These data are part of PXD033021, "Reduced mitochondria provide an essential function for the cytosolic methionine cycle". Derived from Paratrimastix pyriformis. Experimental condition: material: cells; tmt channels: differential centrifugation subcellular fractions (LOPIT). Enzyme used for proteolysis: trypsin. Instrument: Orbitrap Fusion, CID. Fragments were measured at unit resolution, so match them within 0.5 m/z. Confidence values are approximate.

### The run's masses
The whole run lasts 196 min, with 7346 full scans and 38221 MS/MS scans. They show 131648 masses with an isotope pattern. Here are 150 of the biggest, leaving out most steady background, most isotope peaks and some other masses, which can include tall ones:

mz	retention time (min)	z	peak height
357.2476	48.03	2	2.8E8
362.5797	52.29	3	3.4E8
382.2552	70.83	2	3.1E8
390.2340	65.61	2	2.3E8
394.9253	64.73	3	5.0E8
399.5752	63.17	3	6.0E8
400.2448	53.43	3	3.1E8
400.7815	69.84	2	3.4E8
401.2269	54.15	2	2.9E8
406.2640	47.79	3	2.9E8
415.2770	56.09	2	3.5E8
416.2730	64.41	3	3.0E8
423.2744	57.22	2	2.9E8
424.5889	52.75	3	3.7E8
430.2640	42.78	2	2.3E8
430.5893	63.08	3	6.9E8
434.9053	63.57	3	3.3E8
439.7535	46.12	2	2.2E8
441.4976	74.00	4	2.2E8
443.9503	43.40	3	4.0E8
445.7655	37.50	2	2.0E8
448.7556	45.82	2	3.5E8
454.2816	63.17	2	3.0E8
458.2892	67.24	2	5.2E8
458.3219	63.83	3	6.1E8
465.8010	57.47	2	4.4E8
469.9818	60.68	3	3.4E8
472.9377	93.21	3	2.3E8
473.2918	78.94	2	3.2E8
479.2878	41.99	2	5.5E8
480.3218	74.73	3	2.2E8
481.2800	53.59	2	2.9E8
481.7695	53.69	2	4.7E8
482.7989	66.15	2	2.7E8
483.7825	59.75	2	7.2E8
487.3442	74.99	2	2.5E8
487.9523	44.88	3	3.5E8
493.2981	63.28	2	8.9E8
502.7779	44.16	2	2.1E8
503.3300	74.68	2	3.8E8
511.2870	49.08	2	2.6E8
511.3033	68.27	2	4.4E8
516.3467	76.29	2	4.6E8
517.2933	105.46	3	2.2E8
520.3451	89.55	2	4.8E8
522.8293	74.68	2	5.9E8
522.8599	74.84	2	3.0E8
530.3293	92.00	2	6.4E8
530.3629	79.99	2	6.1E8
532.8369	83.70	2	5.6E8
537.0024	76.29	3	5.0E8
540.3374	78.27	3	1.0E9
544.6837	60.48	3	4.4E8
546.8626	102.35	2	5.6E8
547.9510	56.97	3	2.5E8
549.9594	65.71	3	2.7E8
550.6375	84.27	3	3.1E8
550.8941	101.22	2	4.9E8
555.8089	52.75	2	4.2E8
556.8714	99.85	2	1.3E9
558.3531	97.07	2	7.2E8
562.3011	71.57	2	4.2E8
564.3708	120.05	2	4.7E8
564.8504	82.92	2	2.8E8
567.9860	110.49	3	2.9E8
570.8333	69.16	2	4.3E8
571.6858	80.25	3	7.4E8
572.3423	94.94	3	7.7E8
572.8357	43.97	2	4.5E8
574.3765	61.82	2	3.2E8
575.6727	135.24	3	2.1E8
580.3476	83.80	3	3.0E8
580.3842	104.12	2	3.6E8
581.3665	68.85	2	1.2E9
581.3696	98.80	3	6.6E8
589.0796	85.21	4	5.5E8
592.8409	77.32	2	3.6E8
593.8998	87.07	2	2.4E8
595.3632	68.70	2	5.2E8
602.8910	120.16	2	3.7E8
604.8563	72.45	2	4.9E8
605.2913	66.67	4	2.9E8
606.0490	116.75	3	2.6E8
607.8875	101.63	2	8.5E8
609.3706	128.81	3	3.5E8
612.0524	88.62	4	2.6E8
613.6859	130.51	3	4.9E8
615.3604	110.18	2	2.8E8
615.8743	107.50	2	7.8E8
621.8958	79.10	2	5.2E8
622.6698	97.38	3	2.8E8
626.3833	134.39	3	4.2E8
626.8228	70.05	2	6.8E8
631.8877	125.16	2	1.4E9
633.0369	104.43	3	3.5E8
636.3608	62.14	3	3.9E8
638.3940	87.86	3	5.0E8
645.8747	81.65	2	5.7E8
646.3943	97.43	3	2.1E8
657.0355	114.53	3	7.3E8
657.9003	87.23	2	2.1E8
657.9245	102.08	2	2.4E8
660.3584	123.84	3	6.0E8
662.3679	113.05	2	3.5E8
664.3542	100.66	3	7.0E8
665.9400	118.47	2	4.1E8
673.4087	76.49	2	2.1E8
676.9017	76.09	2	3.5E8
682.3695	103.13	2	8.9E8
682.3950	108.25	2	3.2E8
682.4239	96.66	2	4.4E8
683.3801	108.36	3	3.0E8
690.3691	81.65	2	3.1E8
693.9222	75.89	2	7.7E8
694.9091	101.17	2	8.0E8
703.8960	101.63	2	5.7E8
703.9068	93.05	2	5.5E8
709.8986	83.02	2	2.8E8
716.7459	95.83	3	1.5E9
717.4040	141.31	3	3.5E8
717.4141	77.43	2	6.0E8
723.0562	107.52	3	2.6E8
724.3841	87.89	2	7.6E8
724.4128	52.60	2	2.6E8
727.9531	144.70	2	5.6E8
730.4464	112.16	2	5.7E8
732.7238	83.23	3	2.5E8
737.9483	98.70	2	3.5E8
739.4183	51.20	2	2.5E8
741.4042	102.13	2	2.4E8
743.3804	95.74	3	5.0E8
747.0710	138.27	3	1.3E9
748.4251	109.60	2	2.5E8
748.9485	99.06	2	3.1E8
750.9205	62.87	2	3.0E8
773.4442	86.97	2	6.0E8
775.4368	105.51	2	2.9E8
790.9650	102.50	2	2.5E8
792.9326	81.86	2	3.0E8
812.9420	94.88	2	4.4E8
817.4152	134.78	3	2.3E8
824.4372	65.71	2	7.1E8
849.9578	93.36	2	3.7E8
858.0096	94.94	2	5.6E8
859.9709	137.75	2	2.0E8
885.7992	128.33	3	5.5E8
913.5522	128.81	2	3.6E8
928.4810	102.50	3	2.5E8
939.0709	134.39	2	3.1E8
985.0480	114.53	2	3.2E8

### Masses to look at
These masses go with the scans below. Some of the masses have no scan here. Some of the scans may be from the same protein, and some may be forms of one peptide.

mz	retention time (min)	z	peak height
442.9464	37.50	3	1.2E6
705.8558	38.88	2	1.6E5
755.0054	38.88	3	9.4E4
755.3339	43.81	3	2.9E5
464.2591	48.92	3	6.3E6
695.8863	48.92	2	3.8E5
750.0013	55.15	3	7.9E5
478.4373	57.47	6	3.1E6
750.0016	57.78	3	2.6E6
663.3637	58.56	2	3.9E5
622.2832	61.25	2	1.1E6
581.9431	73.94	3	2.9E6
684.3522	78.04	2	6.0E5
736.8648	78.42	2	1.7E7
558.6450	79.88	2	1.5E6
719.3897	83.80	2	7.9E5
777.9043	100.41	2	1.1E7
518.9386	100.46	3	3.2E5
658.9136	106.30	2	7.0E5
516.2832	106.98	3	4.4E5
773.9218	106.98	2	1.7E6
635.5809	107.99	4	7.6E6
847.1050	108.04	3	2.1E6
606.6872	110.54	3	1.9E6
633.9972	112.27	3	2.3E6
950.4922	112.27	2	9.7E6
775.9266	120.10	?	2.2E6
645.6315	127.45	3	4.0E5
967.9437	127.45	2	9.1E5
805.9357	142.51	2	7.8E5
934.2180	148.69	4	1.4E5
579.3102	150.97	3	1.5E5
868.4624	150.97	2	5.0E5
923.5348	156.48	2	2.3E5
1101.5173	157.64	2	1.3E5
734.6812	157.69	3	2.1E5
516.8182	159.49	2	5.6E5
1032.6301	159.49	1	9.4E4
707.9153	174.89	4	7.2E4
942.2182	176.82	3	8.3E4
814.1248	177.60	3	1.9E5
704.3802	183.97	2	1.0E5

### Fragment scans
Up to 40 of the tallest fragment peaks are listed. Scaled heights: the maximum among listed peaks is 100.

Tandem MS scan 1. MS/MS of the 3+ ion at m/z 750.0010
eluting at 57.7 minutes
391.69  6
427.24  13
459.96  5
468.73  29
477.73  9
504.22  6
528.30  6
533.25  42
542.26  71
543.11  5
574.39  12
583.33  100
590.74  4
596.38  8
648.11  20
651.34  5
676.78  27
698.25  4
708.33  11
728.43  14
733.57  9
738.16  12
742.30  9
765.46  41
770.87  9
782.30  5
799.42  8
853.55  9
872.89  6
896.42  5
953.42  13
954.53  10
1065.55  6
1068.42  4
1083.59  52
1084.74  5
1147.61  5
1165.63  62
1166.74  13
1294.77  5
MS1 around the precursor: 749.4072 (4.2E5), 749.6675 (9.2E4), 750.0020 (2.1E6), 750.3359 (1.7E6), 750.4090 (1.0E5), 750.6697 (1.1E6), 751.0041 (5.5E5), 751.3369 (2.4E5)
Matches:
1. [TMT6plex]-HNN[Deamidated]GEATEPDGMGGFNNTR: 85%
2. [TMT6plex]-HN[Deamidated]NGEATEPDGMGGFNNTR: 15%
Localization is not certain.
Protein: AMP-activated protein kinase glycogen-binding domain-containing protein (PAPYR_6562, A0ABQ8UGH8)
Fragment assignments (first sequence): [(391.69, "b5++"), (427.24, "b6++"), (504.22, "y4"), (542.26, "b8++"), (574.39, "y11-H2O++"), (583.33, "y11++"), (590.74, "b9++"), (596.38, "b3"), (648.11, "y12++"), (651.34, "y5"), (676.78, "b11++"), (698.25, "y13++"), (708.33, "y6"), (733.57, "b12-H2O++"), (742.30, "b12++"), (765.46, "y7"), (770.87, "b13++"), (782.30, "b5"), (799.42, "b14++"), (853.55, "b6"), (872.89, "b15++"), (896.42, "y8"), (953.42, "y9"), (1065.55, "b8-H2O"), (1068.42, "y10"), (1083.59, "b8"), (1084.74, "b8 M+1"), (1147.61, "y11-H2O"), (1165.63, "y11"), (1166.74, "y11 M+1"), (1294.77, "y12")]

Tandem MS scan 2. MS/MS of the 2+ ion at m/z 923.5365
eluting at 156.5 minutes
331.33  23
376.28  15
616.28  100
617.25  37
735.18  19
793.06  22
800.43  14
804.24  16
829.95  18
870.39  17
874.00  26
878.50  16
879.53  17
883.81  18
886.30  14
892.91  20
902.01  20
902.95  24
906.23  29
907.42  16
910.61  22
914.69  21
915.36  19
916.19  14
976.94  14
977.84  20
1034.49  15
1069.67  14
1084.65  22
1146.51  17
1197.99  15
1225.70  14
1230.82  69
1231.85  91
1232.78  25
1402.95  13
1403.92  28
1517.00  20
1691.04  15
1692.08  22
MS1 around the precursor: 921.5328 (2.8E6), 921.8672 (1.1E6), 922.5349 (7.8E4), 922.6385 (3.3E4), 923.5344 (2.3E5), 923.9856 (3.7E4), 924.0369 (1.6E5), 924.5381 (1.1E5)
Matches:
1. [TMT6plex]-TIGDFGGVGLVIEAIR: 55%
2. anything else: 45%
Protein: Tryptophanase (PAPYR_1484, A0ABQ8UYJ3), if the peptide is right
Fragment assignments: [(331.33, "b1"), (616.28, "b4"), (617.25, "b4 M+1"), (870.39, "y8"), (914.69, "prec-H2O++"), (915.36, "prec-NH3++"), (1146.51, "b10"), (1230.82, "y12"), (1402.95, "y14")]

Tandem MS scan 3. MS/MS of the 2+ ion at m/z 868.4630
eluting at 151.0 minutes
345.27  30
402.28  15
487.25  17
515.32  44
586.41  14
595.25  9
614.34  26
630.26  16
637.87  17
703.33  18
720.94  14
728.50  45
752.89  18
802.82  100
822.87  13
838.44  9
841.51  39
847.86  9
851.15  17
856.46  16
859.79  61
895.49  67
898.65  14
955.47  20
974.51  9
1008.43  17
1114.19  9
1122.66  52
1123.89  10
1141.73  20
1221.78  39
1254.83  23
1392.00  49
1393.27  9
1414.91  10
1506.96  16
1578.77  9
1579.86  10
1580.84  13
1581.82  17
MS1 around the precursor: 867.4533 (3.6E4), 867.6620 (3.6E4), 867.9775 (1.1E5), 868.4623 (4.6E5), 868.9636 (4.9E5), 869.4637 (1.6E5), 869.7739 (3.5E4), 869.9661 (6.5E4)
Matches:
1. [TMT6plex]-DGLVNIGGWLC[Carbamidomethyl]FR: 99%
Protein: Tryptophanase (PAPYR_1484, A0ABQ8UYJ3)
Fragment assignments: [(345.27, "b1"), (402.28, "b2"), (487.25, "a3"), (515.32, "b3"), (586.41, "a4"), (595.25, "y4"), (614.34, "b4"), (728.50, "b5"), (838.44, "y6"), (841.51, "b6"), (859.79, "prec-H2O++"), (895.49, "y7"), (898.65, "b7"), (955.47, "b8"), (1008.43, "y8"), (1122.66, "y9"), (1141.73, "b9"), (1221.78, "y10"), (1254.83, "b10"), (1392.00, "y12"), (1414.91, "b11")]

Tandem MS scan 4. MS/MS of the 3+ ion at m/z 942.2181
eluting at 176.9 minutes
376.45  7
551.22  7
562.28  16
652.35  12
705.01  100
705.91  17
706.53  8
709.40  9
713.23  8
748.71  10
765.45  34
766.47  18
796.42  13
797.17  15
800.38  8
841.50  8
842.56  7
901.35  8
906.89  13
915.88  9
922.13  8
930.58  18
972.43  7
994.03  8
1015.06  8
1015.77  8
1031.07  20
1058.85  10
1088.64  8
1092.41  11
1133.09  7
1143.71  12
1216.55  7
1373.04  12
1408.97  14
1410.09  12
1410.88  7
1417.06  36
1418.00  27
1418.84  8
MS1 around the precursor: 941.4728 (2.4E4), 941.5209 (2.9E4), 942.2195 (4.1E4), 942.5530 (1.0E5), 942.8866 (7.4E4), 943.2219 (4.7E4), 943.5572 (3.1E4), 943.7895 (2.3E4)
Matches:
1. [TMT6plex]-LPVILPPVQETPPGYVVFSWK[TMT6plex]: 90%
Protein: AMP-activated protein kinase glycogen-binding domain-containing protein (PAPYR_6562, A0ABQ8UGH8)
Fragment assignments: [(376.45, "y1"), (562.28, "y2"), (652.35, "b4"), (705.01, "y10++"), (709.40, "b11++"), (748.71, "b12-H2O++"), (765.45, "b5"), (766.47, "b5 M+1"), (796.42, "y4"), (797.17, "b13-H2O++"), (915.88, "b15++"), (1015.06, "b17++"), (1058.85, "b8"), (1088.64, "b18++"), (1143.71, "y18++"), (1408.97, "y10"), (1410.09, "y10 M+1"), (1417.06, "b11"), (1418.00, "b11 M+1")]

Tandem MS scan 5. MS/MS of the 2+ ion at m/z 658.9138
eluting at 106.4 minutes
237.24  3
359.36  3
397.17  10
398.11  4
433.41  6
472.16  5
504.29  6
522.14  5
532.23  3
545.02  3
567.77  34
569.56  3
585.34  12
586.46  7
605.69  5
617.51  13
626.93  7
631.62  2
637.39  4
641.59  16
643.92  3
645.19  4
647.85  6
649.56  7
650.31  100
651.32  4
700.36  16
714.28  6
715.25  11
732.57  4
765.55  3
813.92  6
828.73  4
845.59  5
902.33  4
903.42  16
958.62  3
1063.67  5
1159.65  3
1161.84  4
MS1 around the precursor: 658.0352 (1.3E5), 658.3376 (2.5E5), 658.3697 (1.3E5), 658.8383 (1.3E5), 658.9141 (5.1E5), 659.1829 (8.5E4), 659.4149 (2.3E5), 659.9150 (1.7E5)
Matches:
1. [TMT6plex]-EILDIAGK[TMT6plex]: 99%
Protein: F/Y-rich N-terminus family protein (PAPYR_6236, A0ABQ8UIT3)
Fragment assignments: [(433.41, "y2"), (472.16, "b2"), (504.29, "y3"), (585.34, "b3"), (617.51, "y4"), (650.31, "prec-H2O++"), (700.36, "b4"), (732.57, "y5"), (845.59, "y6"), (958.62, "y7")]

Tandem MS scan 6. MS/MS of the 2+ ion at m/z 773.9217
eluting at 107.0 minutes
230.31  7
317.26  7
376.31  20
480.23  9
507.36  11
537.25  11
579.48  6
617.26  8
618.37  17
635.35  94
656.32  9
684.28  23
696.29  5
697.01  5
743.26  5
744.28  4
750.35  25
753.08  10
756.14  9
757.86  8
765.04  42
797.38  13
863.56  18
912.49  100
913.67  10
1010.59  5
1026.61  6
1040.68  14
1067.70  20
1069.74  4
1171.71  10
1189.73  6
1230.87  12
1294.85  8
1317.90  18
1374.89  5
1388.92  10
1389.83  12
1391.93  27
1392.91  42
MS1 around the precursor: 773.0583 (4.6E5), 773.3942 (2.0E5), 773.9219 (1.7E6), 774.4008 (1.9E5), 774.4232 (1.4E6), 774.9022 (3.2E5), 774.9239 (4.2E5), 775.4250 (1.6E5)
Matches:
1. [TMT6plex]-SYGFLDQMK[TMT6plex]: 99%
Protein: Ribosomal RNA processing protein 36 (PAPYR_2687, A0ABQ8UNV0)
Fragment assignments: [(317.26, "b1"), (376.31, "y1"), (480.23, "b2"), (507.36, "y2"), (537.25, "b3"), (617.26, "y3-H2O"), (618.37, "y3-NH3"), (635.35, "y3"), (656.32, "a4"), (684.28, "b4"), (750.35, "y4"), (765.04, "prec-H2O++"), (797.38, "b5"), (863.56, "y5"), (912.49, "b6"), (913.67, "b6 M+1"), (1010.59, "y6"), (1040.68, "b7"), (1067.70, "y7"), (1171.71, "b8"), (1230.87, "y8")]

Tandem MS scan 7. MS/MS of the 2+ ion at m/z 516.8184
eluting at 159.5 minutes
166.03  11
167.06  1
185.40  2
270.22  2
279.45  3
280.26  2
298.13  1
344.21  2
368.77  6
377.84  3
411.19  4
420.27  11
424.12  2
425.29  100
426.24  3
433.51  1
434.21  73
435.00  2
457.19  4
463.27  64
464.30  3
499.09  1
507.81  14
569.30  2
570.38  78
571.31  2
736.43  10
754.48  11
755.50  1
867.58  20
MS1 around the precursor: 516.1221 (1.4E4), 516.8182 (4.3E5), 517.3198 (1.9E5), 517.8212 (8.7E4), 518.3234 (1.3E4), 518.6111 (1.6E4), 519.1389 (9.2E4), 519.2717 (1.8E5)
Matches:
1. [TMT6plex]-NLLPSIF: 98%
Protein: Uncharacterized protein (PAPYR_7464, A0ABQ8UD36)
Fragment assignments: [(166.03, "y1"), (344.21, "b1"), (457.19, "b2"), (463.27, "y4"), (464.30, "y4 M+1"), (507.81, "prec-H2O++"), (570.38, "b3"), (571.31, "b3 M+1"), (736.43, "b5-H2O"), (754.48, "b5"), (755.50, "b5 M+1"), (867.58, "b6")]

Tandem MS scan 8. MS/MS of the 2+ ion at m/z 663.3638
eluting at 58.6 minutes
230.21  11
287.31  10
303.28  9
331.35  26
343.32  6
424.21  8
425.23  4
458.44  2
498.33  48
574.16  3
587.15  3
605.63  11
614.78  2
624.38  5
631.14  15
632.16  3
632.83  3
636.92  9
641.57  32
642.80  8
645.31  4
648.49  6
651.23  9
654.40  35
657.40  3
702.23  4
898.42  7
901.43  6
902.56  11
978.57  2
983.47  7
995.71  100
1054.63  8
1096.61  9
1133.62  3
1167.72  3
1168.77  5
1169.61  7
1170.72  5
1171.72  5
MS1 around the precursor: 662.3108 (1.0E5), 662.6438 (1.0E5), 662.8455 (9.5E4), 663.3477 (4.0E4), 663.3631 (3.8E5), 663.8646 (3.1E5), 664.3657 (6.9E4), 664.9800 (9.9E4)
Matches:
1. [TMT6plex]-TPPVQGNMPR: 98%
Protein: non-specific serine/threonine protein kinase (PAPYR_9255, A0ABQ8U8W4)
Fragment assignments: [(303.28, "a1"), (331.35, "b1"), (498.33, "y9++"), (574.16, "y5"), (624.38, "b4"), (654.40, "prec-H2O++"), (702.23, "y6"), (898.42, "y8"), (978.57, "y9-NH3"), (995.71, "y9"), (1054.63, "b8"), (1133.62, "b9-H2O")]

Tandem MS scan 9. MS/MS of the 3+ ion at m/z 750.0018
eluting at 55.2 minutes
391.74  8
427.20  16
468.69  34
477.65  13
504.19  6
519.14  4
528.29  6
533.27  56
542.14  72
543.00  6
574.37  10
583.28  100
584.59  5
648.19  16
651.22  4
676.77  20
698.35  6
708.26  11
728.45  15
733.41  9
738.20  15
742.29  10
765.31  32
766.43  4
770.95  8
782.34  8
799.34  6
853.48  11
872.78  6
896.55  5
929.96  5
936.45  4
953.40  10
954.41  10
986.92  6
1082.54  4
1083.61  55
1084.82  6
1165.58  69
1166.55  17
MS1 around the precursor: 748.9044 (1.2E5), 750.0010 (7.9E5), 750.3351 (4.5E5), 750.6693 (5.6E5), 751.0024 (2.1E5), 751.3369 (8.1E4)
Same precursor as scan 1, but 3 min earlier. The peaks in common include scan 1's y5, y6, y7, y8, y9, y11, y11++ and y13++.
Matches:
1. [TMT6plex]-HNN[Deamidated]GEATEPDGMGGFNNTR: 80%
2. [TMT6plex]-HN[Deamidated]NGEATEPDGMGGFNNTR: 15%
Localization is not certain.
Protein: AMP-activated protein kinase glycogen-binding domain-containing protein (PAPYR_6562, A0ABQ8UGH8)
Fragment assignments (first sequence): [(391.74, "b5++"), (427.20, "b6++"), (477.65, "y9++ or b7++"), (504.19, "y4"), (542.14, "b8++"), (574.37, "y11-H2O++"), (583.28, "y11++"), (648.19, "b10++ or y12++"), (651.22, "y5"), (676.77, "b11++"), (698.35, "y13++"), (708.26, "y6"), (733.41, "b12-H2O++"), (742.29, "b12++"), (765.31, "y7"), (766.43, "y7 M+1"), (770.95, "b13++"), (782.34, "b5"), (799.34, "b14++"), (853.48, "b6"), (872.78, "b15++"), (896.55, "y8"), (929.96, "b16++"), (953.40, "y9"), (954.41, "b7"), (986.92, "b17++"), (1083.61, "b8"), (1165.58, "y11"), (1166.55, "y11 M+1")]

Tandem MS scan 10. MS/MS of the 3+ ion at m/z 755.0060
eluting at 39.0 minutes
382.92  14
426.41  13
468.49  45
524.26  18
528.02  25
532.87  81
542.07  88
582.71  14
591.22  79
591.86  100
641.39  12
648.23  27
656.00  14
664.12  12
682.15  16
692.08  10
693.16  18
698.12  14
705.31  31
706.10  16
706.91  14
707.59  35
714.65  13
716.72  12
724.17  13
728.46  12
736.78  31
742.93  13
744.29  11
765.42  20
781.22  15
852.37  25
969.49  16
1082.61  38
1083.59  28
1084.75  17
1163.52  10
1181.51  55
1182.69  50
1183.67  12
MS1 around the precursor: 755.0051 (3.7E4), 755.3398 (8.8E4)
Against scan 1, the neutral mass is about 15.01 Da heavier. Shared peaks include scan 1's b8++ and y7. Moved by the same mass, divided by the ion's charge: that scan's y11++ to 591.22, y12++ to 656.00.
Matches:
1. [TMT6plex]-HNNGEATEPDGM[Oxidation]GGFNNTR: 90%
Protein: AMP-activated protein kinase glycogen-binding domain-containing protein (PAPYR_6562, A0ABQ8UGH8)
Fragment assignments: [(542.07, "b8++"), (591.22, "y11++"), (648.23, "b10++"), (656.00, "y12++"), (765.42, "y7"), (852.37, "b6"), (969.49, "y9"), (1082.61, "b8"), (1083.59, "b8 M+1"), (1181.51, "y11"), (1182.69, "y11 M+1")]

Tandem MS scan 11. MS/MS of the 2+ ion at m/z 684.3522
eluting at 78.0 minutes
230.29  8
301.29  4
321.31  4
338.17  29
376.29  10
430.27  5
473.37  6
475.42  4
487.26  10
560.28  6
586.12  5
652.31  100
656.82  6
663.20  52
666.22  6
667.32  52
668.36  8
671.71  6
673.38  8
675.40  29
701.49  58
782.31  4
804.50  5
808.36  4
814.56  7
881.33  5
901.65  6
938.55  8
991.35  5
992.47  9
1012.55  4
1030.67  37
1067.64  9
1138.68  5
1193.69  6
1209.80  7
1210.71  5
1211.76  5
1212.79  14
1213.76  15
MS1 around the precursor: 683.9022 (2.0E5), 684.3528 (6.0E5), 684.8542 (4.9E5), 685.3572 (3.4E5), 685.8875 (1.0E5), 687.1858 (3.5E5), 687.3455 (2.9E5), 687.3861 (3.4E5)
Matches:
1. [TMT6plex]-AGEVDLSQ[Deamidated]YR: 98%
Protein: Brix domain (PAPYR_10526, A0ABQ8U9Y7)
Fragment assignments: [(301.29, "b1"), (321.31, "y2-NH3"), (338.17, "y2"), (487.26, "b3"), (667.32, "y5"), (668.36, "y5 M+1"), (673.38, "a5"), (675.40, "prec-H2O++"), (701.49, "b5"), (782.31, "y6"), (814.56, "b6"), (901.65, "b7"), (992.47, "y8-H2O"), (1012.55, "b8-H2O"), (1030.67, "b8"), (1067.64, "y9"), (1193.69, "b9")]

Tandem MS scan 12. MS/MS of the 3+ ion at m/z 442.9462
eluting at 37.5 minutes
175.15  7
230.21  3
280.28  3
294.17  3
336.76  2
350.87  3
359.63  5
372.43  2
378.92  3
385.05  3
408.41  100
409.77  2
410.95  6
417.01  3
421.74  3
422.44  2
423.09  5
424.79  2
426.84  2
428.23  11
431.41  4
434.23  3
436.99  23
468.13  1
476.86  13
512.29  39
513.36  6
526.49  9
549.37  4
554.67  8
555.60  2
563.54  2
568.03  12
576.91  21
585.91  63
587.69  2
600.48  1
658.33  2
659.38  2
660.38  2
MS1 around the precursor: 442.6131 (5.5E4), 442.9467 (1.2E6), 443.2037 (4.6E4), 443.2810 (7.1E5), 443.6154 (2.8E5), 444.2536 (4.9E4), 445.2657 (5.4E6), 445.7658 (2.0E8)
Matches:
1. [TMT6plex]-K[TMT6plex]LDHVTR: 99%
Protein: AMP-activated protein kinase glycogen-binding domain-containing protein (PAPYR_6562, A0ABQ8UGH8)
Fragment assignments: [(175.15, "y1"), (294.17, "b1++"), (350.87, "b2++"), (408.41, "b3++"), (436.99, "prec-H2O+++"), (476.86, "b4++"), (512.29, "y4"), (513.36, "y4 M+1"), (526.49, "b5++"), (568.03, "b6-H2O++"), (576.91, "b6++")]

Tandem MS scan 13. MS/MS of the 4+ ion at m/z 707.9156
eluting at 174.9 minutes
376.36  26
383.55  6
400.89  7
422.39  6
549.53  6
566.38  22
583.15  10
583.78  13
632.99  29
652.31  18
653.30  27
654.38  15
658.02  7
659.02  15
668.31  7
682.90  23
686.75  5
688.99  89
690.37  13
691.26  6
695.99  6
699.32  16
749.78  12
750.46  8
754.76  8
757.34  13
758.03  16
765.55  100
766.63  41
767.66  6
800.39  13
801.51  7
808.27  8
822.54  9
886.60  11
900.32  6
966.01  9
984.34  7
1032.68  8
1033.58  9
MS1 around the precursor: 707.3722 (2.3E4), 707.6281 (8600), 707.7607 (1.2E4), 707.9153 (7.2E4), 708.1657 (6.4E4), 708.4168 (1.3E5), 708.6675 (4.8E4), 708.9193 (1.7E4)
Matches:
1. [TMT6plex]-LPVILPPVQETPPGYVVFSW[Trp->Kynurenin]K[TMT6plex]: 40%
2. anything else: 60%
Protein: AMP-activated protein kinase glycogen-binding domain-containing protein (PAPYR_6562, A0ABQ8UGH8), if the peptide is right
Fragment assignments: [(376.36, "y1"), (400.89, "y4++"), (422.39, "b2-H2O"), (566.38, "y2"), (652.31, "b4"), (653.30, "y3"), (654.38, "y3 M+1"), (757.34, "y11++ or b12++"), (765.55, "b5"), (766.63, "b5 M+1"), (800.39, "y4"), (801.51, "y4 M+1"), (966.01, "b16++"), (984.34, "y15++"), (1032.68, "y16++")]

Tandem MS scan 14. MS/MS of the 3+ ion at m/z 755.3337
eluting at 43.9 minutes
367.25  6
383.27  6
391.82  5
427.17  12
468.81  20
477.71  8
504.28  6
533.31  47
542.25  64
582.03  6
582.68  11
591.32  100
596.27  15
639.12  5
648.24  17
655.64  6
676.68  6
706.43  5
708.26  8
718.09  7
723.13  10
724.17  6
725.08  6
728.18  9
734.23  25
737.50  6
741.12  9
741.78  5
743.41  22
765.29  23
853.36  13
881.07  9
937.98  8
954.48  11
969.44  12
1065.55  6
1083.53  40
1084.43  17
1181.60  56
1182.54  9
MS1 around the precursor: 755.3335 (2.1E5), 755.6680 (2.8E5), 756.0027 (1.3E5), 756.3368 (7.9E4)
Against scan 10, this peptide measures about 0.98 Da heavier. Recurring here: that scan's b8++, b10++, y9, y11, y11++ and y12++.
Matches:
1. [TMT6plex]-HNN[Deamidated]GEATEPDGM[Oxidation]GGFNNTR: 85%
2. [TMT6plex]-HN[Deamidated]NGEATEPDGM[Oxidation]GGFNNTR: 10%
Localization is not certain.
Protein: AMP-activated protein kinase glycogen-binding domain-containing protein (PAPYR_6562, A0ABQ8UGH8)
Fragment assignments (first sequence): [(367.25, "b1"), (383.27, "y7++"), (391.82, "b5++"), (427.17, "b6++"), (477.71, "b7++"), (504.28, "y4"), (542.25, "b8++"), (591.32, "y11++"), (596.27, "b3"), (648.24, "b10++"), (655.64, "y12++"), (676.68, "b11++"), (706.43, "y13++"), (708.26, "y6"), (765.29, "y7 or b5-NH3"), (853.36, "b6"), (881.07, "b15++"), (937.98, "b16++"), (954.48, "b7"), (969.44, "y9"), (1065.55, "b8-H2O"), (1083.53, "b8"), (1181.60, "y11"), (1182.54, "y11 M+1")]

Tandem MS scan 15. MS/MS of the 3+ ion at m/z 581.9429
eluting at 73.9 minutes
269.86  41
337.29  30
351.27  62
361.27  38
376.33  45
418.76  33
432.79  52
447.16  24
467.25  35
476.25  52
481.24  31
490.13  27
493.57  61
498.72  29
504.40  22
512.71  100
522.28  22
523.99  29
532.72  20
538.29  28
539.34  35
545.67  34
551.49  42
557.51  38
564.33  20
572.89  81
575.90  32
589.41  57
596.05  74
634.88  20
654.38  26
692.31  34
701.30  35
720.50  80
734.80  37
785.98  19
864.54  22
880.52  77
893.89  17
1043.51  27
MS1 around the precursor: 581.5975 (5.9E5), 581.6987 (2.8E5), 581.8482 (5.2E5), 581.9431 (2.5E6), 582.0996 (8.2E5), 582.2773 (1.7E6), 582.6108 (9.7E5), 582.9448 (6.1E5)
Matches:
1. [TMT6plex]-NHGYYC[Carbamidomethyl]MLDSVR: 99%
Protein: Tryptophanase (PAPYR_1484, A0ABQ8UYJ3)
Fragment assignments: [(269.86, "b3++"), (351.27, "b4++"), (361.27, "y3"), (432.79, "b5++"), (476.25, "y4"), (481.24, "b2"), (512.71, "b6++"), (522.28, "y8++"), (538.29, "b3"), (589.41, "y5"), (634.88, "b8++"), (692.31, "b9++"), (701.30, "b4 or y11++"), (720.50, "y6"), (864.54, "b5"), (880.52, "y7"), (1043.51, "y8")]

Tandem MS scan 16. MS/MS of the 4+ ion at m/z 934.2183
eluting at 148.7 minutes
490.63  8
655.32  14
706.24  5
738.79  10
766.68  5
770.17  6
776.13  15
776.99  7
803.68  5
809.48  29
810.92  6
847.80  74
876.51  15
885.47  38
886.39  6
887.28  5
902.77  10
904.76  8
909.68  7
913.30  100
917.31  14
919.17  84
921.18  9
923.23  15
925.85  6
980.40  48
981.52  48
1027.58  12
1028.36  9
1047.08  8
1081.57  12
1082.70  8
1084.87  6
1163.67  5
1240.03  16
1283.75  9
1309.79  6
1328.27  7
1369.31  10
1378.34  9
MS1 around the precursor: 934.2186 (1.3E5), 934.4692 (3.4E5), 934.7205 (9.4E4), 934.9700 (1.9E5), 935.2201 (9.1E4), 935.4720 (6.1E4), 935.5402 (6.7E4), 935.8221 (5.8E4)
Matches:
1. [TMT6plex]-VQVTGTFFAQEADHWHELVDLTPLDGPGGPDR: 90%
Protein: AMP-activated protein kinase glycogen-binding domain-containing protein (PAPYR_6562, A0ABQ8UGH8)
Fragment assignments: [(490.63, "y10++"), (655.32, "y7"), (738.79, "b17+++"), (766.68, "y21+++"), (776.13, "b18+++"), (809.48, "y22+++ or b19+++"), (847.80, "b20+++"), (885.47, "b21+++ or y17-H2O++"), (980.40, "y10"), (1027.58, "b25+++"), (1047.08, "y19-H2O++"), (1081.57, "y11"), (1082.70, "y11 M+1"), (1309.79, "y13")]

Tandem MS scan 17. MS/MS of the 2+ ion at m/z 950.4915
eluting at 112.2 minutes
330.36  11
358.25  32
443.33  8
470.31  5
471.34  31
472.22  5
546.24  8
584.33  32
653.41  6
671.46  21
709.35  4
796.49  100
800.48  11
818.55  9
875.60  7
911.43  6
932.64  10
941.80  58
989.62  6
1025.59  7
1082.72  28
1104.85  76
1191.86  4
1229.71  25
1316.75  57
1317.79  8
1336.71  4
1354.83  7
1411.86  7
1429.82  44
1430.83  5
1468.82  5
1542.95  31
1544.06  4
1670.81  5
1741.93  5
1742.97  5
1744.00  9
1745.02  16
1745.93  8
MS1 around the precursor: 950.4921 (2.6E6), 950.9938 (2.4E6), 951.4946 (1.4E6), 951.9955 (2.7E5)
Matches:
1. [TMT6plex]-QILSFGNDSYGGLSGR: 99%
Protein: Tryptophanase (PAPYR_1484, A0ABQ8UYJ3)
Fragment assignments: [(330.36, "a1"), (358.25, "b1"), (443.33, "a2"), (471.34, "b2"), (472.22, "b2 M+1"), (546.24, "y6"), (584.33, "b3"), (653.41, "b4-H2O"), (671.46, "b4"), (709.35, "y7"), (796.49, "y8"), (800.48, "b5-H2O"), (818.55, "b5"), (875.60, "b6"), (911.43, "y9"), (941.80, "prec-H2O++"), (989.62, "b7"), (1025.59, "y10"), (1082.72, "y11"), (1104.85, "b8"), (1191.86, "b9"), (1229.71, "y12"), (1316.75, "y13"), (1317.79, "y13 M+1"), (1336.71, "b10-H2O"), (1354.83, "b10"), (1429.82, "y14"), (1430.83, "y14 M+1"), (1468.82, "b12"), (1542.95, "y15"), (1544.06, "y15 M+1")]

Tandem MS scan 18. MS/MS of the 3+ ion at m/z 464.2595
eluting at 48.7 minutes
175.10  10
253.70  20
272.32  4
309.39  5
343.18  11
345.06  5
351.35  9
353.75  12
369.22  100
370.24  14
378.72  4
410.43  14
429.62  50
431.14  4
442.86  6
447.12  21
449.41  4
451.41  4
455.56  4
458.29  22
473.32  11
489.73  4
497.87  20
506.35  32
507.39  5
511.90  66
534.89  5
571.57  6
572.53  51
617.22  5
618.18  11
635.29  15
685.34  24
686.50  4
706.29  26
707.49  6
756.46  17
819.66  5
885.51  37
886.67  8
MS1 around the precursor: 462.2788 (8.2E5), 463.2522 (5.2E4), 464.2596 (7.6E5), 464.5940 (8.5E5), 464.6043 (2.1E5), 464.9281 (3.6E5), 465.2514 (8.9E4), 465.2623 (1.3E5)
Matches:
1. [TMT6plex]-DQVLAEHPPR: 99%
Protein: AMP-activated protein kinase glycogen-binding domain-containing protein (PAPYR_6562, A0ABQ8UGH8)
Fragment assignments: [(175.10, "y1"), (253.70, "y4++"), (272.32, "y2"), (343.18, "b4++"), (353.75, "y6++"), (369.22, "y3"), (370.24, "y3 M+1"), (378.72, "b5++"), (410.43, "y7++"), (458.29, "prec-H2O+++"), (473.32, "b2"), (506.35, "y4"), (507.39, "y4 M+1"), (511.90, "b7++"), (572.53, "b3"), (617.22, "y5-H2O"), (635.29, "y5"), (685.34, "b4"), (686.50, "b4 M+1"), (706.29, "y6"), (756.46, "b5"), (885.51, "b6"), (886.67, "b6 M+1")]

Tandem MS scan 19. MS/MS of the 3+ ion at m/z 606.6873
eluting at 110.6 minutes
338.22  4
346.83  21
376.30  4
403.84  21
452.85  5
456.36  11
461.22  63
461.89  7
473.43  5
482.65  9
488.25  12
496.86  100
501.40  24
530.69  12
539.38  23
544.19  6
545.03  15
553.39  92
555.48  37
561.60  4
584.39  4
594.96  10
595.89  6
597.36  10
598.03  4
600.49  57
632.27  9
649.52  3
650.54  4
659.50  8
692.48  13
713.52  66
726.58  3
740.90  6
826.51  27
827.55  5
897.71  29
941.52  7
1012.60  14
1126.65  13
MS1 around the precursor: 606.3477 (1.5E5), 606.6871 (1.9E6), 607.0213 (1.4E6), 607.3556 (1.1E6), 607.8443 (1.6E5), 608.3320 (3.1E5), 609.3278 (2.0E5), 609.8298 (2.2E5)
Matches:
1. [TMT6plex]-LLVHNDALLVYYR: 99%
Protein: Uncharacterized protein (PAPYR_4673, A0ABQ8UJH8)
Fragment assignments: [(338.22, "y2"), (346.83, "b4++"), (403.84, "b5++"), (456.36, "b2"), (461.22, "b6++"), (496.86, "b7++"), (501.40, "y3"), (553.39, "b8++"), (555.48, "b3"), (600.49, "y4"), (632.27, "y10++"), (650.54, "b10-H2O++"), (659.50, "b10++"), (692.48, "b4"), (713.52, "y5"), (740.90, "b11++"), (826.51, "y6"), (827.55, "y6 M+1"), (897.71, "y7"), (1012.60, "y8"), (1126.65, "y9")]

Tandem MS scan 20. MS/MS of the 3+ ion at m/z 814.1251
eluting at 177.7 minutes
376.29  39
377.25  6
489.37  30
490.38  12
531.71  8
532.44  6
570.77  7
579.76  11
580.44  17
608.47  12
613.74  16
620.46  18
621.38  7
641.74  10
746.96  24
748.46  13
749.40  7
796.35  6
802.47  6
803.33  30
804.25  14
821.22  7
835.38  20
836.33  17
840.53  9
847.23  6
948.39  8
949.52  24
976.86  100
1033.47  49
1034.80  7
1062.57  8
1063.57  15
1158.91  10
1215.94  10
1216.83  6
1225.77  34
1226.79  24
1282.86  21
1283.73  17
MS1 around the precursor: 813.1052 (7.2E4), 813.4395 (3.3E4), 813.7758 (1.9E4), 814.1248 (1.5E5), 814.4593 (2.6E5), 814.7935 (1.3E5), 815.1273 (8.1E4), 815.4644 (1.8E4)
Matches:
1. [TMT6plex]-DFTDLQLYGPILSQMLK[TMT6plex]: 99%
Protein: Uncharacterized protein (PAPYR_4986, A0ABQ8UMG0)
Fragment assignments: [(376.29, "y1"), (377.25, "y1 M+1"), (489.37, "y2"), (490.38, "y2 M+1"), (531.71, "y7++ or b7++"), (570.77, "y8-H2O++"), (579.76, "y8++"), (608.47, "y9++"), (613.74, "b8++"), (620.46, "y3"), (621.38, "y3 M+1"), (641.74, "b9++"), (748.46, "y4"), (749.40, "y4 M+1"), (803.33, "b5-H2O or b12++"), (821.22, "b5"), (835.38, "y5"), (847.23, "b13++"), (948.39, "y6"), (949.52, "b6"), (976.86, "b15++"), (1033.47, "b16++"), (1062.57, "b7"), (1158.91, "y8"), (1215.94, "y9"), (1216.83, "y9 M+1"), (1225.77, "b8"), (1226.79, "b8 M+1"), (1282.86, "b9"), (1283.73, "b9 M+1")]

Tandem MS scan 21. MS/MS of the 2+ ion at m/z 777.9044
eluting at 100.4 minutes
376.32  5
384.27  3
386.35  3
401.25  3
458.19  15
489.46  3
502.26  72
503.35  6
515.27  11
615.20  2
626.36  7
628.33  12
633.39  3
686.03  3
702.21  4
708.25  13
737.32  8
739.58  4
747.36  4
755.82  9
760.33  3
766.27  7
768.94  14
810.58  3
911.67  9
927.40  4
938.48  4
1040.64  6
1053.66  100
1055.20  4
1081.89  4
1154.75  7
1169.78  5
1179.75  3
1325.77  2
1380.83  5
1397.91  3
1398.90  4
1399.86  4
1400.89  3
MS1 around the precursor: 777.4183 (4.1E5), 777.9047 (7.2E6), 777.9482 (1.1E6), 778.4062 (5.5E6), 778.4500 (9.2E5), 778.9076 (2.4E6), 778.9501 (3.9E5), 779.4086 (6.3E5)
Matches:
1. [TMT6plex]-GVEIFYDTPER: 99%
Protein: AMP-activated protein kinase glycogen-binding domain-containing protein (PAPYR_6562, A0ABQ8UGH8)
Fragment assignments: [(384.27, "y3-NH3"), (386.35, "b2"), (401.25, "y3"), (502.26, "y4"), (503.35, "y4 M+1"), (515.27, "b3"), (628.33, "b4"), (768.94, "prec-H2O++"), (927.40, "y7"), (938.48, "b6"), (1040.64, "y8"), (1053.66, "b7"), (1154.75, "b8"), (1169.78, "y9"), (1380.83, "b10")]

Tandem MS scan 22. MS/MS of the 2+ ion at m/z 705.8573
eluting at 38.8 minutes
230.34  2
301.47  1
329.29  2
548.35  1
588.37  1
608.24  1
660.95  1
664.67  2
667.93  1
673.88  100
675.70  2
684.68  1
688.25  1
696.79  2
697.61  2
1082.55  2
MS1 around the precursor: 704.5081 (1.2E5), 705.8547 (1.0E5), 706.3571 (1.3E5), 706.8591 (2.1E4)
Matches:
1. [TMT6plex]-VMQSQSM[Oxidation]AQR: 90%
Protein: Tryptophanase (PAPYR_1484, A0ABQ8UYJ3)
Fragment assignments: [(329.29, "b1"), (588.37, "b3"), (696.79, "prec-H2O++"), (1082.55, "y9")]

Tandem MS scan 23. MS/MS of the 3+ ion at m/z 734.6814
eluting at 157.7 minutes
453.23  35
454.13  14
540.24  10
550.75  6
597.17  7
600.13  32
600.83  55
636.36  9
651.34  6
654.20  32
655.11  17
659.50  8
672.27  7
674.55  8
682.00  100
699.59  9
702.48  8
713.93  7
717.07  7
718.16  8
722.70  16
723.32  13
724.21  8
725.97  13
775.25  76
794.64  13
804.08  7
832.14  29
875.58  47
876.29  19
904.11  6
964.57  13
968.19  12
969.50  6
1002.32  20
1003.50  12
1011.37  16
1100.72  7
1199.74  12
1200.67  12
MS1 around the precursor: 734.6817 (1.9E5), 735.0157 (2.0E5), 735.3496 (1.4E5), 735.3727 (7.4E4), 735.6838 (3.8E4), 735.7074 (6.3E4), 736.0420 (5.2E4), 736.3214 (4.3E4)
Matches:
1. [TMT6plex]-VNTDYFMVYVSGGSPSSY: 90%
Protein: DJ-1/PfpI domain-containing protein (PAPYR_1665, A0ABQ8UU51)
Fragment assignments: [(453.23, "y4"), (454.13, "y4 M+1"), (540.24, "y5"), (550.75, "b7++"), (597.17, "y6"), (636.36, "y7-H2O"), (654.20, "y7"), (655.11, "y7 M+1"), (659.50, "b4"), (682.00, "b9++"), (723.32, "y8-H2O"), (724.21, "y8-H2O M+1"), (775.25, "b11++"), (794.64, "b12-H2O++"), (832.14, "b13++"), (875.58, "b14++"), (969.50, "b6"), (1011.37, "b17++"), (1100.72, "b7"), (1199.74, "b8")]

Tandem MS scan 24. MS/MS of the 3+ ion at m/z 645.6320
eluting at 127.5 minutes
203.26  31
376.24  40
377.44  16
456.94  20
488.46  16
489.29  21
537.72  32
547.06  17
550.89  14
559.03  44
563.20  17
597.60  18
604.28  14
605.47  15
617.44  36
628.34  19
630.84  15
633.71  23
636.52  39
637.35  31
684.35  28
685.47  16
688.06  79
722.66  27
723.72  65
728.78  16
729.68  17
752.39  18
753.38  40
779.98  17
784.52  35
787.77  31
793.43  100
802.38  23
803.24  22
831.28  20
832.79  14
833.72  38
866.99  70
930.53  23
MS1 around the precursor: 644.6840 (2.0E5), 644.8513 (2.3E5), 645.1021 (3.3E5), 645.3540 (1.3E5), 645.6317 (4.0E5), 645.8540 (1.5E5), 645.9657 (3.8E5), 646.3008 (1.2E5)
Matches:
1. [TMT6plex]-VQQDTEYNC[Carbamidomethyl]FAFPS: 90%
Protein: Tryptophanase (PAPYR_1484, A0ABQ8UYJ3)
Fragment assignments: [(203.26, "y2"), (604.28, "b8++"), (684.35, "b9++"), (784.52, "b11-H2O++ or b5-NH3"), (793.43, "b11++"), (866.99, "b12++"), (930.53, "b6")]

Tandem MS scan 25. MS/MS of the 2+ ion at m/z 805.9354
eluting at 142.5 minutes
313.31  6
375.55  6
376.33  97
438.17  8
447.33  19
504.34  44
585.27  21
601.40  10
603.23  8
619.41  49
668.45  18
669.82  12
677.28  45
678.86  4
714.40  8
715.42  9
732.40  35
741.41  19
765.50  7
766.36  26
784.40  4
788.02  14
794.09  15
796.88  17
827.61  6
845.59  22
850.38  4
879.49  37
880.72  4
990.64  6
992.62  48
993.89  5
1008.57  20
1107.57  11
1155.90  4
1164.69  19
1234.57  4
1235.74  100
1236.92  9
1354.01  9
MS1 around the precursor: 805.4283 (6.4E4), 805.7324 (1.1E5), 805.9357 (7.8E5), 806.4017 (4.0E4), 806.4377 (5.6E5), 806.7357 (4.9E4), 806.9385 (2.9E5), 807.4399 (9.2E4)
Matches:
1. [Acetyl]-SQPTFYLLDGAK[TMT6plex]: 99%
Protein: F/Y-rich N-terminus family protein (PAPYR_6236, A0ABQ8UIT3)
Fragment assignments: [(376.33, "y1"), (438.17, "b4-H2O"), (447.33, "y2"), (504.34, "y3"), (585.27, "b5-H2O"), (601.40, "y4-H2O"), (603.23, "b5"), (619.41, "y4"), (668.45, "y10-H2O++"), (677.28, "y10++"), (714.40, "y5-H2O"), (715.42, "y5-NH3"), (732.40, "y5"), (741.41, "y11++"), (766.36, "b6"), (796.88, "prec-H2O++"), (827.61, "y6-H2O"), (845.59, "y6"), (879.49, "b7"), (990.64, "y7-H2O"), (992.62, "b8"), (1008.57, "y7"), (1107.57, "b9"), (1155.90, "y8"), (1164.69, "b10"), (1235.74, "b11"), (1236.92, "b11 M+1")]

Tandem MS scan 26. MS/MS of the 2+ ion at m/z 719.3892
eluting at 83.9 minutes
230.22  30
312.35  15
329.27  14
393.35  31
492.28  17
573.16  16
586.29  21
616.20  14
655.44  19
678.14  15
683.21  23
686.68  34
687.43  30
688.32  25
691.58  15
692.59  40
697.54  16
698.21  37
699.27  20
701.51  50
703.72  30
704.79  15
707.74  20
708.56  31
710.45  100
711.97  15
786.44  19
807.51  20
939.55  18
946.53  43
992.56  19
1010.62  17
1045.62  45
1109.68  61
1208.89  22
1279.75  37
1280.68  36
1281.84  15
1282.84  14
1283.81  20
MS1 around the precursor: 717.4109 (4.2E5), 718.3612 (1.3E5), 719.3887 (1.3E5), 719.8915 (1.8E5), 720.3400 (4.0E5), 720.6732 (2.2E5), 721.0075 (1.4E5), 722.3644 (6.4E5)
Matches:
1. [TMT6plex]-YVC[Carbamidomethyl]SLSAVPGR: 99%
Protein: Ribosomal RNA processing protein 36 (PAPYR_2687, A0ABQ8UNV0)
Fragment assignments: [(329.27, "y3"), (393.35, "b1"), (492.28, "b2"), (586.29, "y6"), (710.45, "prec-H2O++"), (786.44, "y8"), (939.55, "b6"), (946.53, "y9"), (992.56, "b7-H2O"), (1010.62, "b7"), (1045.62, "y10"), (1109.68, "b8")]

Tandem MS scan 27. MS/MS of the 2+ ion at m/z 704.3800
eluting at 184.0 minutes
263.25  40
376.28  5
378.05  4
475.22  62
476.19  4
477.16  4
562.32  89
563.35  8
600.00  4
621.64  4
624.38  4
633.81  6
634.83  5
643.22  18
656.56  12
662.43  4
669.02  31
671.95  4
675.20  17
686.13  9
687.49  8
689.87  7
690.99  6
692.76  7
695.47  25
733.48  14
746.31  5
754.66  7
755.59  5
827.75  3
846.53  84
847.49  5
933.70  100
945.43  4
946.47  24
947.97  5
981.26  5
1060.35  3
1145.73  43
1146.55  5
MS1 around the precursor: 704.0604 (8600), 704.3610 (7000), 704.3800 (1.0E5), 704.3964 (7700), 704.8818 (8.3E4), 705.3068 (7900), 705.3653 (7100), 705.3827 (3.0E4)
Matches:
1. [TMT6plex]-VFWALSPDPF: 99%
Protein: Uncharacterized protein (PAPYR_9469, A0ABQ8UB37)
Fragment assignments: [(263.25, "y2"), (378.05, "y3"), (475.22, "y4"), (562.32, "y5"), (563.35, "y5 M+1"), (662.43, "b3"), (675.20, "y6"), (695.47, "prec-H2O++"), (733.48, "b4"), (746.31, "y7"), (846.53, "b5"), (847.49, "b5 M+1"), (933.70, "b6"), (1145.73, "b8"), (1146.55, "b8 M+1")]

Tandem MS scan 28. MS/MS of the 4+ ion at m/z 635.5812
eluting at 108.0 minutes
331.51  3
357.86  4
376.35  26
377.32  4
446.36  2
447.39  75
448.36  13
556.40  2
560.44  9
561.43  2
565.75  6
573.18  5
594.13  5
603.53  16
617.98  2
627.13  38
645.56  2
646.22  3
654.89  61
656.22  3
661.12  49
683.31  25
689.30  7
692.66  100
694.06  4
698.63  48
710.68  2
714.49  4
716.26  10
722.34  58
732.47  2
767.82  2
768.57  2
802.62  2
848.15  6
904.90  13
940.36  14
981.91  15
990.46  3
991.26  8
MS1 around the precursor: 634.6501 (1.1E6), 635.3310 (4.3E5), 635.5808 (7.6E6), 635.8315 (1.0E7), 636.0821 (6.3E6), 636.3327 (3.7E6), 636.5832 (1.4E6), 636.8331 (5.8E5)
Matches:
1. [TMT6plex]-NFYDRDHLEDC[Carbamidomethyl]LATLAK[TMT6plex]: 99%
Protein: Uncharacterized protein (PAPYR_7464, A0ABQ8UD36)
Fragment assignments: [(331.51, "y4++"), (376.35, "y1"), (377.32, "y1 M+1"), (447.39, "y2"), (448.36, "y2 M+1"), (560.44, "y3"), (561.43, "y3 M+1"), (603.53, "b12+++"), (627.13, "b13+++"), (646.22, "b8++"), (661.12, "b14+++ or y4"), (698.63, "b15+++"), (714.49, "y5-H2O"), (722.34, "b16+++"), (732.47, "y5"), (848.15, "b11++"), (904.90, "b12++"), (940.36, "b13++"), (981.91, "b14-H2O++ or b14-NH3++"), (990.46, "b14++")]

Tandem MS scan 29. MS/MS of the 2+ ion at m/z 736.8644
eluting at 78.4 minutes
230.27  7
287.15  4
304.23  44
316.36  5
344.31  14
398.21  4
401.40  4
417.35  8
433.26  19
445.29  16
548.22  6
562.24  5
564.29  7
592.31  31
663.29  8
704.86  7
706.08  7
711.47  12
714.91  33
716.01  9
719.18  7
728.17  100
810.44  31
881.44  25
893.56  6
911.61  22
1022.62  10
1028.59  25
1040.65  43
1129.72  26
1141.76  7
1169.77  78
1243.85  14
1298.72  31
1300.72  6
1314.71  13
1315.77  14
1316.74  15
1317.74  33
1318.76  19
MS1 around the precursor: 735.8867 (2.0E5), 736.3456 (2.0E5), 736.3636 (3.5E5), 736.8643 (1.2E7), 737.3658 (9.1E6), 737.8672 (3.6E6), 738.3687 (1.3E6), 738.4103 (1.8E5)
Matches:
1. [TMT6plex]-NTFFATEEER: 99%
Protein: Tryptophanase (PAPYR_1484, A0ABQ8UYJ3)
Fragment assignments: [(287.15, "y2-NH3"), (304.23, "y2"), (316.36, "a1"), (344.31, "b1"), (417.35, "a2"), (433.26, "y3"), (445.29, "b2"), (562.24, "y4"), (564.29, "a3"), (592.31, "b3"), (663.29, "y5"), (711.47, "a4"), (728.17, "prec-H2O++"), (810.44, "b5"), (881.44, "y7"), (893.56, "b6-H2O"), (911.61, "b6"), (1022.62, "b7-H2O"), (1028.59, "y8"), (1040.65, "b7"), (1129.72, "y9"), (1141.76, "a8"), (1169.77, "b8"), (1298.72, "b9")]

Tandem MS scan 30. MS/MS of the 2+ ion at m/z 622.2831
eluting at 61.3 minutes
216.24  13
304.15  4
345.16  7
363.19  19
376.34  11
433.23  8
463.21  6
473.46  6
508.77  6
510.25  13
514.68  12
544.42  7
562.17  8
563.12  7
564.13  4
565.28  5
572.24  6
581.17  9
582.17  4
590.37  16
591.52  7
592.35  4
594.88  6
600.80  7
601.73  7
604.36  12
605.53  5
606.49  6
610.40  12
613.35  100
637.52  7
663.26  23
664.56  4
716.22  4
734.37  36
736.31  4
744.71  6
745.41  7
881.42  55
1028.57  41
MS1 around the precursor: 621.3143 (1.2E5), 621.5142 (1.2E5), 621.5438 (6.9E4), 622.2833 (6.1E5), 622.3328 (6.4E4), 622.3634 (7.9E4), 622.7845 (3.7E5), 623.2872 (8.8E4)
Compared with scan 29, the neutral mass is about 229.16 Da lighter. Recurring here: scan 29's y2, y3, y4, y5, y7 and y8. Shifted by that mass: that scan's b2 to 216.24, b3 to 363.19, b5 to 581.17.
Matches:
1. NTFFATEEER: 99%
Protein: Tryptophanase (PAPYR_1484, A0ABQ8UYJ3)
Fragment assignments: [(216.24, "b2"), (304.15, "y2"), (345.16, "b3-H2O"), (363.19, "b3"), (433.23, "y3"), (510.25, "b4"), (514.68, "y8++"), (562.17, "y4"), (565.28, "y9++"), (581.17, "b5"), (582.17, "b5 M+1"), (613.35, "prec-H2O++"), (663.26, "y5"), (734.37, "y6"), (881.42, "y7"), (1028.57, "y8")]

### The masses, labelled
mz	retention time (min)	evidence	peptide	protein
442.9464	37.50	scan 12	[TMT6plex]-K[TMT6plex]LDHVTR	AMP-activated protein kinase glycogen-binding domain-containing protein (A0ABQ8UGH8)
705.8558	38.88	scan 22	[TMT6plex]-VMQSQSM[Oxidation]AQR	Tryptophanase (A0ABQ8UYJ3)
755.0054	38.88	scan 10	[TMT6plex]-HNNGEATEPDGM[Oxidation]GGFNNTR	AMP-activated protein kinase glycogen-binding domain-containing protein (A0ABQ8UGH8)
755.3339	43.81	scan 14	[TMT6plex]-HNN[Deamidated]GEATEPDGM[Oxidation]GGFNNTR (site uncertain)	AMP-activated protein kinase glycogen-binding domain-containing protein (A0ABQ8UGH8)
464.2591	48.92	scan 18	[TMT6plex]-DQVLAEHPPR	AMP-activated protein kinase glycogen-binding domain-containing protein (A0ABQ8UGH8)
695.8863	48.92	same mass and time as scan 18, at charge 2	[TMT6plex]-DQVLAEHPPR	AMP-activated protein kinase glycogen-binding domain-containing protein (A0ABQ8UGH8)
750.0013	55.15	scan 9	[TMT6plex]-HNN[Deamidated]GEATEPDGMGGFNNTR (site uncertain)	AMP-activated protein kinase glycogen-binding domain-containing protein (A0ABQ8UGH8)
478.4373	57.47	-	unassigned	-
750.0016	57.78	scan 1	[TMT6plex]-HNN[Deamidated]GEATEPDGMGGFNNTR (site uncertain)	AMP-activated protein kinase glycogen-binding domain-containing protein (A0ABQ8UGH8)
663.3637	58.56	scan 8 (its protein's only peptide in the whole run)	[TMT6plex]-TPPVQGNMPR	non-specific serine/threonine protein kinase (A0ABQ8U8W4) (rests on one peptide)
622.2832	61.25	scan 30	NTFFATEEER	Tryptophanase (A0ABQ8UYJ3)
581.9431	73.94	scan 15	[TMT6plex]-NHGYYC[Carbamidomethyl]MLDSVR	Tryptophanase (A0ABQ8UYJ3)
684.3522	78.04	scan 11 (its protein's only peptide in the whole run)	[TMT6plex]-AGEVDLSQ[Deamidated]YR	Brix domain (A0ABQ8U9Y7) (rests on one peptide)
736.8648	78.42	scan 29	[TMT6plex]-NTFFATEEER	Tryptophanase (A0ABQ8UYJ3)
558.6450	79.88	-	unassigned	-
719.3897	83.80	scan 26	[TMT6plex]-YVC[Carbamidomethyl]SLSAVPGR	Ribosomal RNA processing protein 36 (A0ABQ8UNV0)
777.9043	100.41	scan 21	[TMT6plex]-GVEIFYDTPER	AMP-activated protein kinase glycogen-binding domain-containing protein (A0ABQ8UGH8)
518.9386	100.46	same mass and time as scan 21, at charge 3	[TMT6plex]-GVEIFYDTPER	AMP-activated protein kinase glycogen-binding domain-containing protein (A0ABQ8UGH8)
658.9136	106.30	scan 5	[TMT6plex]-EILDIAGK[TMT6plex]	F/Y-rich N-terminus family protein (A0ABQ8UIT3)
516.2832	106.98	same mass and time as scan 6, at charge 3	[TMT6plex]-SYGFLDQMK[TMT6plex]	Ribosomal RNA processing protein 36 (A0ABQ8UNV0)
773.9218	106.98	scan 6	[TMT6plex]-SYGFLDQMK[TMT6plex]	Ribosomal RNA processing protein 36 (A0ABQ8UNV0)
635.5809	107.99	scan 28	[TMT6plex]-NFYDRDHLEDC[Carbamidomethyl]LATLAK[TMT6plex]	Uncharacterized protein (A0ABQ8UD36)
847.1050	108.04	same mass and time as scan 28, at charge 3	[TMT6plex]-NFYDRDHLEDC[Carbamidomethyl]LATLAK[TMT6plex]	Uncharacterized protein (A0ABQ8UD36)
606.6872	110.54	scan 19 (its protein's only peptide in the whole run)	[TMT6plex]-LLVHNDALLVYYR	Uncharacterized protein (A0ABQ8UJH8) (rests on one peptide)
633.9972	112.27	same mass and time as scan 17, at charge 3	[TMT6plex]-QILSFGNDSYGGLSGR	Tryptophanase (A0ABQ8UYJ3)
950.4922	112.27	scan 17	[TMT6plex]-QILSFGNDSYGGLSGR	Tryptophanase (A0ABQ8UYJ3)
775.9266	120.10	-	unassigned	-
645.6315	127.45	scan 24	[TMT6plex]-VQQDTEYNC[Carbamidomethyl]FAFPS	Tryptophanase (A0ABQ8UYJ3)
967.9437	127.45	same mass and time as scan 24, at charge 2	[TMT6plex]-VQQDTEYNC[Carbamidomethyl]FAFPS	Tryptophanase (A0ABQ8UYJ3)
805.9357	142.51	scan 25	[Acetyl]-SQPTFYLLDGAK[TMT6plex]	F/Y-rich N-terminus family protein (A0ABQ8UIT3)
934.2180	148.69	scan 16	[TMT6plex]-VQVTGTFFAQEADHWHELVDLTPLDGPGGPDR	AMP-activated protein kinase glycogen-binding domain-containing protein (A0ABQ8UGH8)
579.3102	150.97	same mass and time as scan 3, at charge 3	[TMT6plex]-DGLVNIGGWLC[Carbamidomethyl]FR	Tryptophanase (A0ABQ8UYJ3)
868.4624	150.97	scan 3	[TMT6plex]-DGLVNIGGWLC[Carbamidomethyl]FR	Tryptophanase (A0ABQ8UYJ3)
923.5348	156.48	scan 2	[TMT6plex]-TIGDFGGVGLVIEAIR (uncertain)	Tryptophanase (A0ABQ8UYJ3), if the peptide is right
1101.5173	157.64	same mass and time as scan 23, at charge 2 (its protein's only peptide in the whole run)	[TMT6plex]-VNTDYFMVYVSGGSPSSY	DJ-1/PfpI domain-containing protein (A0ABQ8UU51) (rests on one peptide)
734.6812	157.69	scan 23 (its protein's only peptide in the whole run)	[TMT6plex]-VNTDYFMVYVSGGSPSSY	DJ-1/PfpI domain-containing protein (A0ABQ8UU51) (rests on one peptide)
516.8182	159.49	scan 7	[TMT6plex]-NLLPSIF	Uncharacterized protein (A0ABQ8UD36)
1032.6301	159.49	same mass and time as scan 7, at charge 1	[TMT6plex]-NLLPSIF	Uncharacterized protein (A0ABQ8UD36)
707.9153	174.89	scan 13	[TMT6plex]-LPVILPPVQETPPGYVVFSW[Trp->Kynurenin]K[TMT6plex] (only a guess)	AMP-activated protein kinase glycogen-binding domain-containing protein (A0ABQ8UGH8), if the peptide is right
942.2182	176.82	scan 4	[TMT6plex]-LPVILPPVQETPPGYVVFSWK[TMT6plex]	AMP-activated protein kinase glycogen-binding domain-containing protein (A0ABQ8UGH8)
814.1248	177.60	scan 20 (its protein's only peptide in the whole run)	[TMT6plex]-DFTDLQLYGPILSQMLK[TMT6plex]	Uncharacterized protein (A0ABQ8UMG0) (rests on one peptide)
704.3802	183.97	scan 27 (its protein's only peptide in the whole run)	[TMT6plex]-VFWALSPDPF	Uncharacterized protein (A0ABQ8UB37) (rests on one peptide)

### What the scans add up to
- Scans 1, 4, 9, 10, 12, 14, 16, 18 and 21: 6 peptides of AMP-activated protein kinase glycogen-binding domain-containing protein (PAPYR_6562, A0ABQ8UGH8). These scans cover residues 21-27, 34-44, 111-120, 151-171, 177-208 and 236-254 of its 301 residues. Scan 13 may belong here too.
- Scans 3, 15, 17, 22, 24, 29 and 30: 6 peptides of Tryptophanase (PAPYR_1484, A0ABQ8UYJ3). These scans cover residues 26-35, 38-51, 85-96, 327-339, 363-378 and 400-409 of its 558 residues. Scan 2 may belong here too.
- Scans 5 and 25: 2 peptides of F/Y-rich N-terminus family protein (PAPYR_6236, A0ABQ8UIT3). These scans cover residues 2-13 and 59-66 of its 757 residues.
- Scans 6 and 26: 2 peptides of Ribosomal RNA processing protein 36 (PAPYR_2687, A0ABQ8UNV0). These scans cover residues 851-861 and 984-992 of its 1132 residues.
- Scans 7 and 28: 2 peptides of Uncharacterized protein (PAPYR_7464, A0ABQ8UD36). These scans cover residues 10-16 and 227-243 of its 254 residues.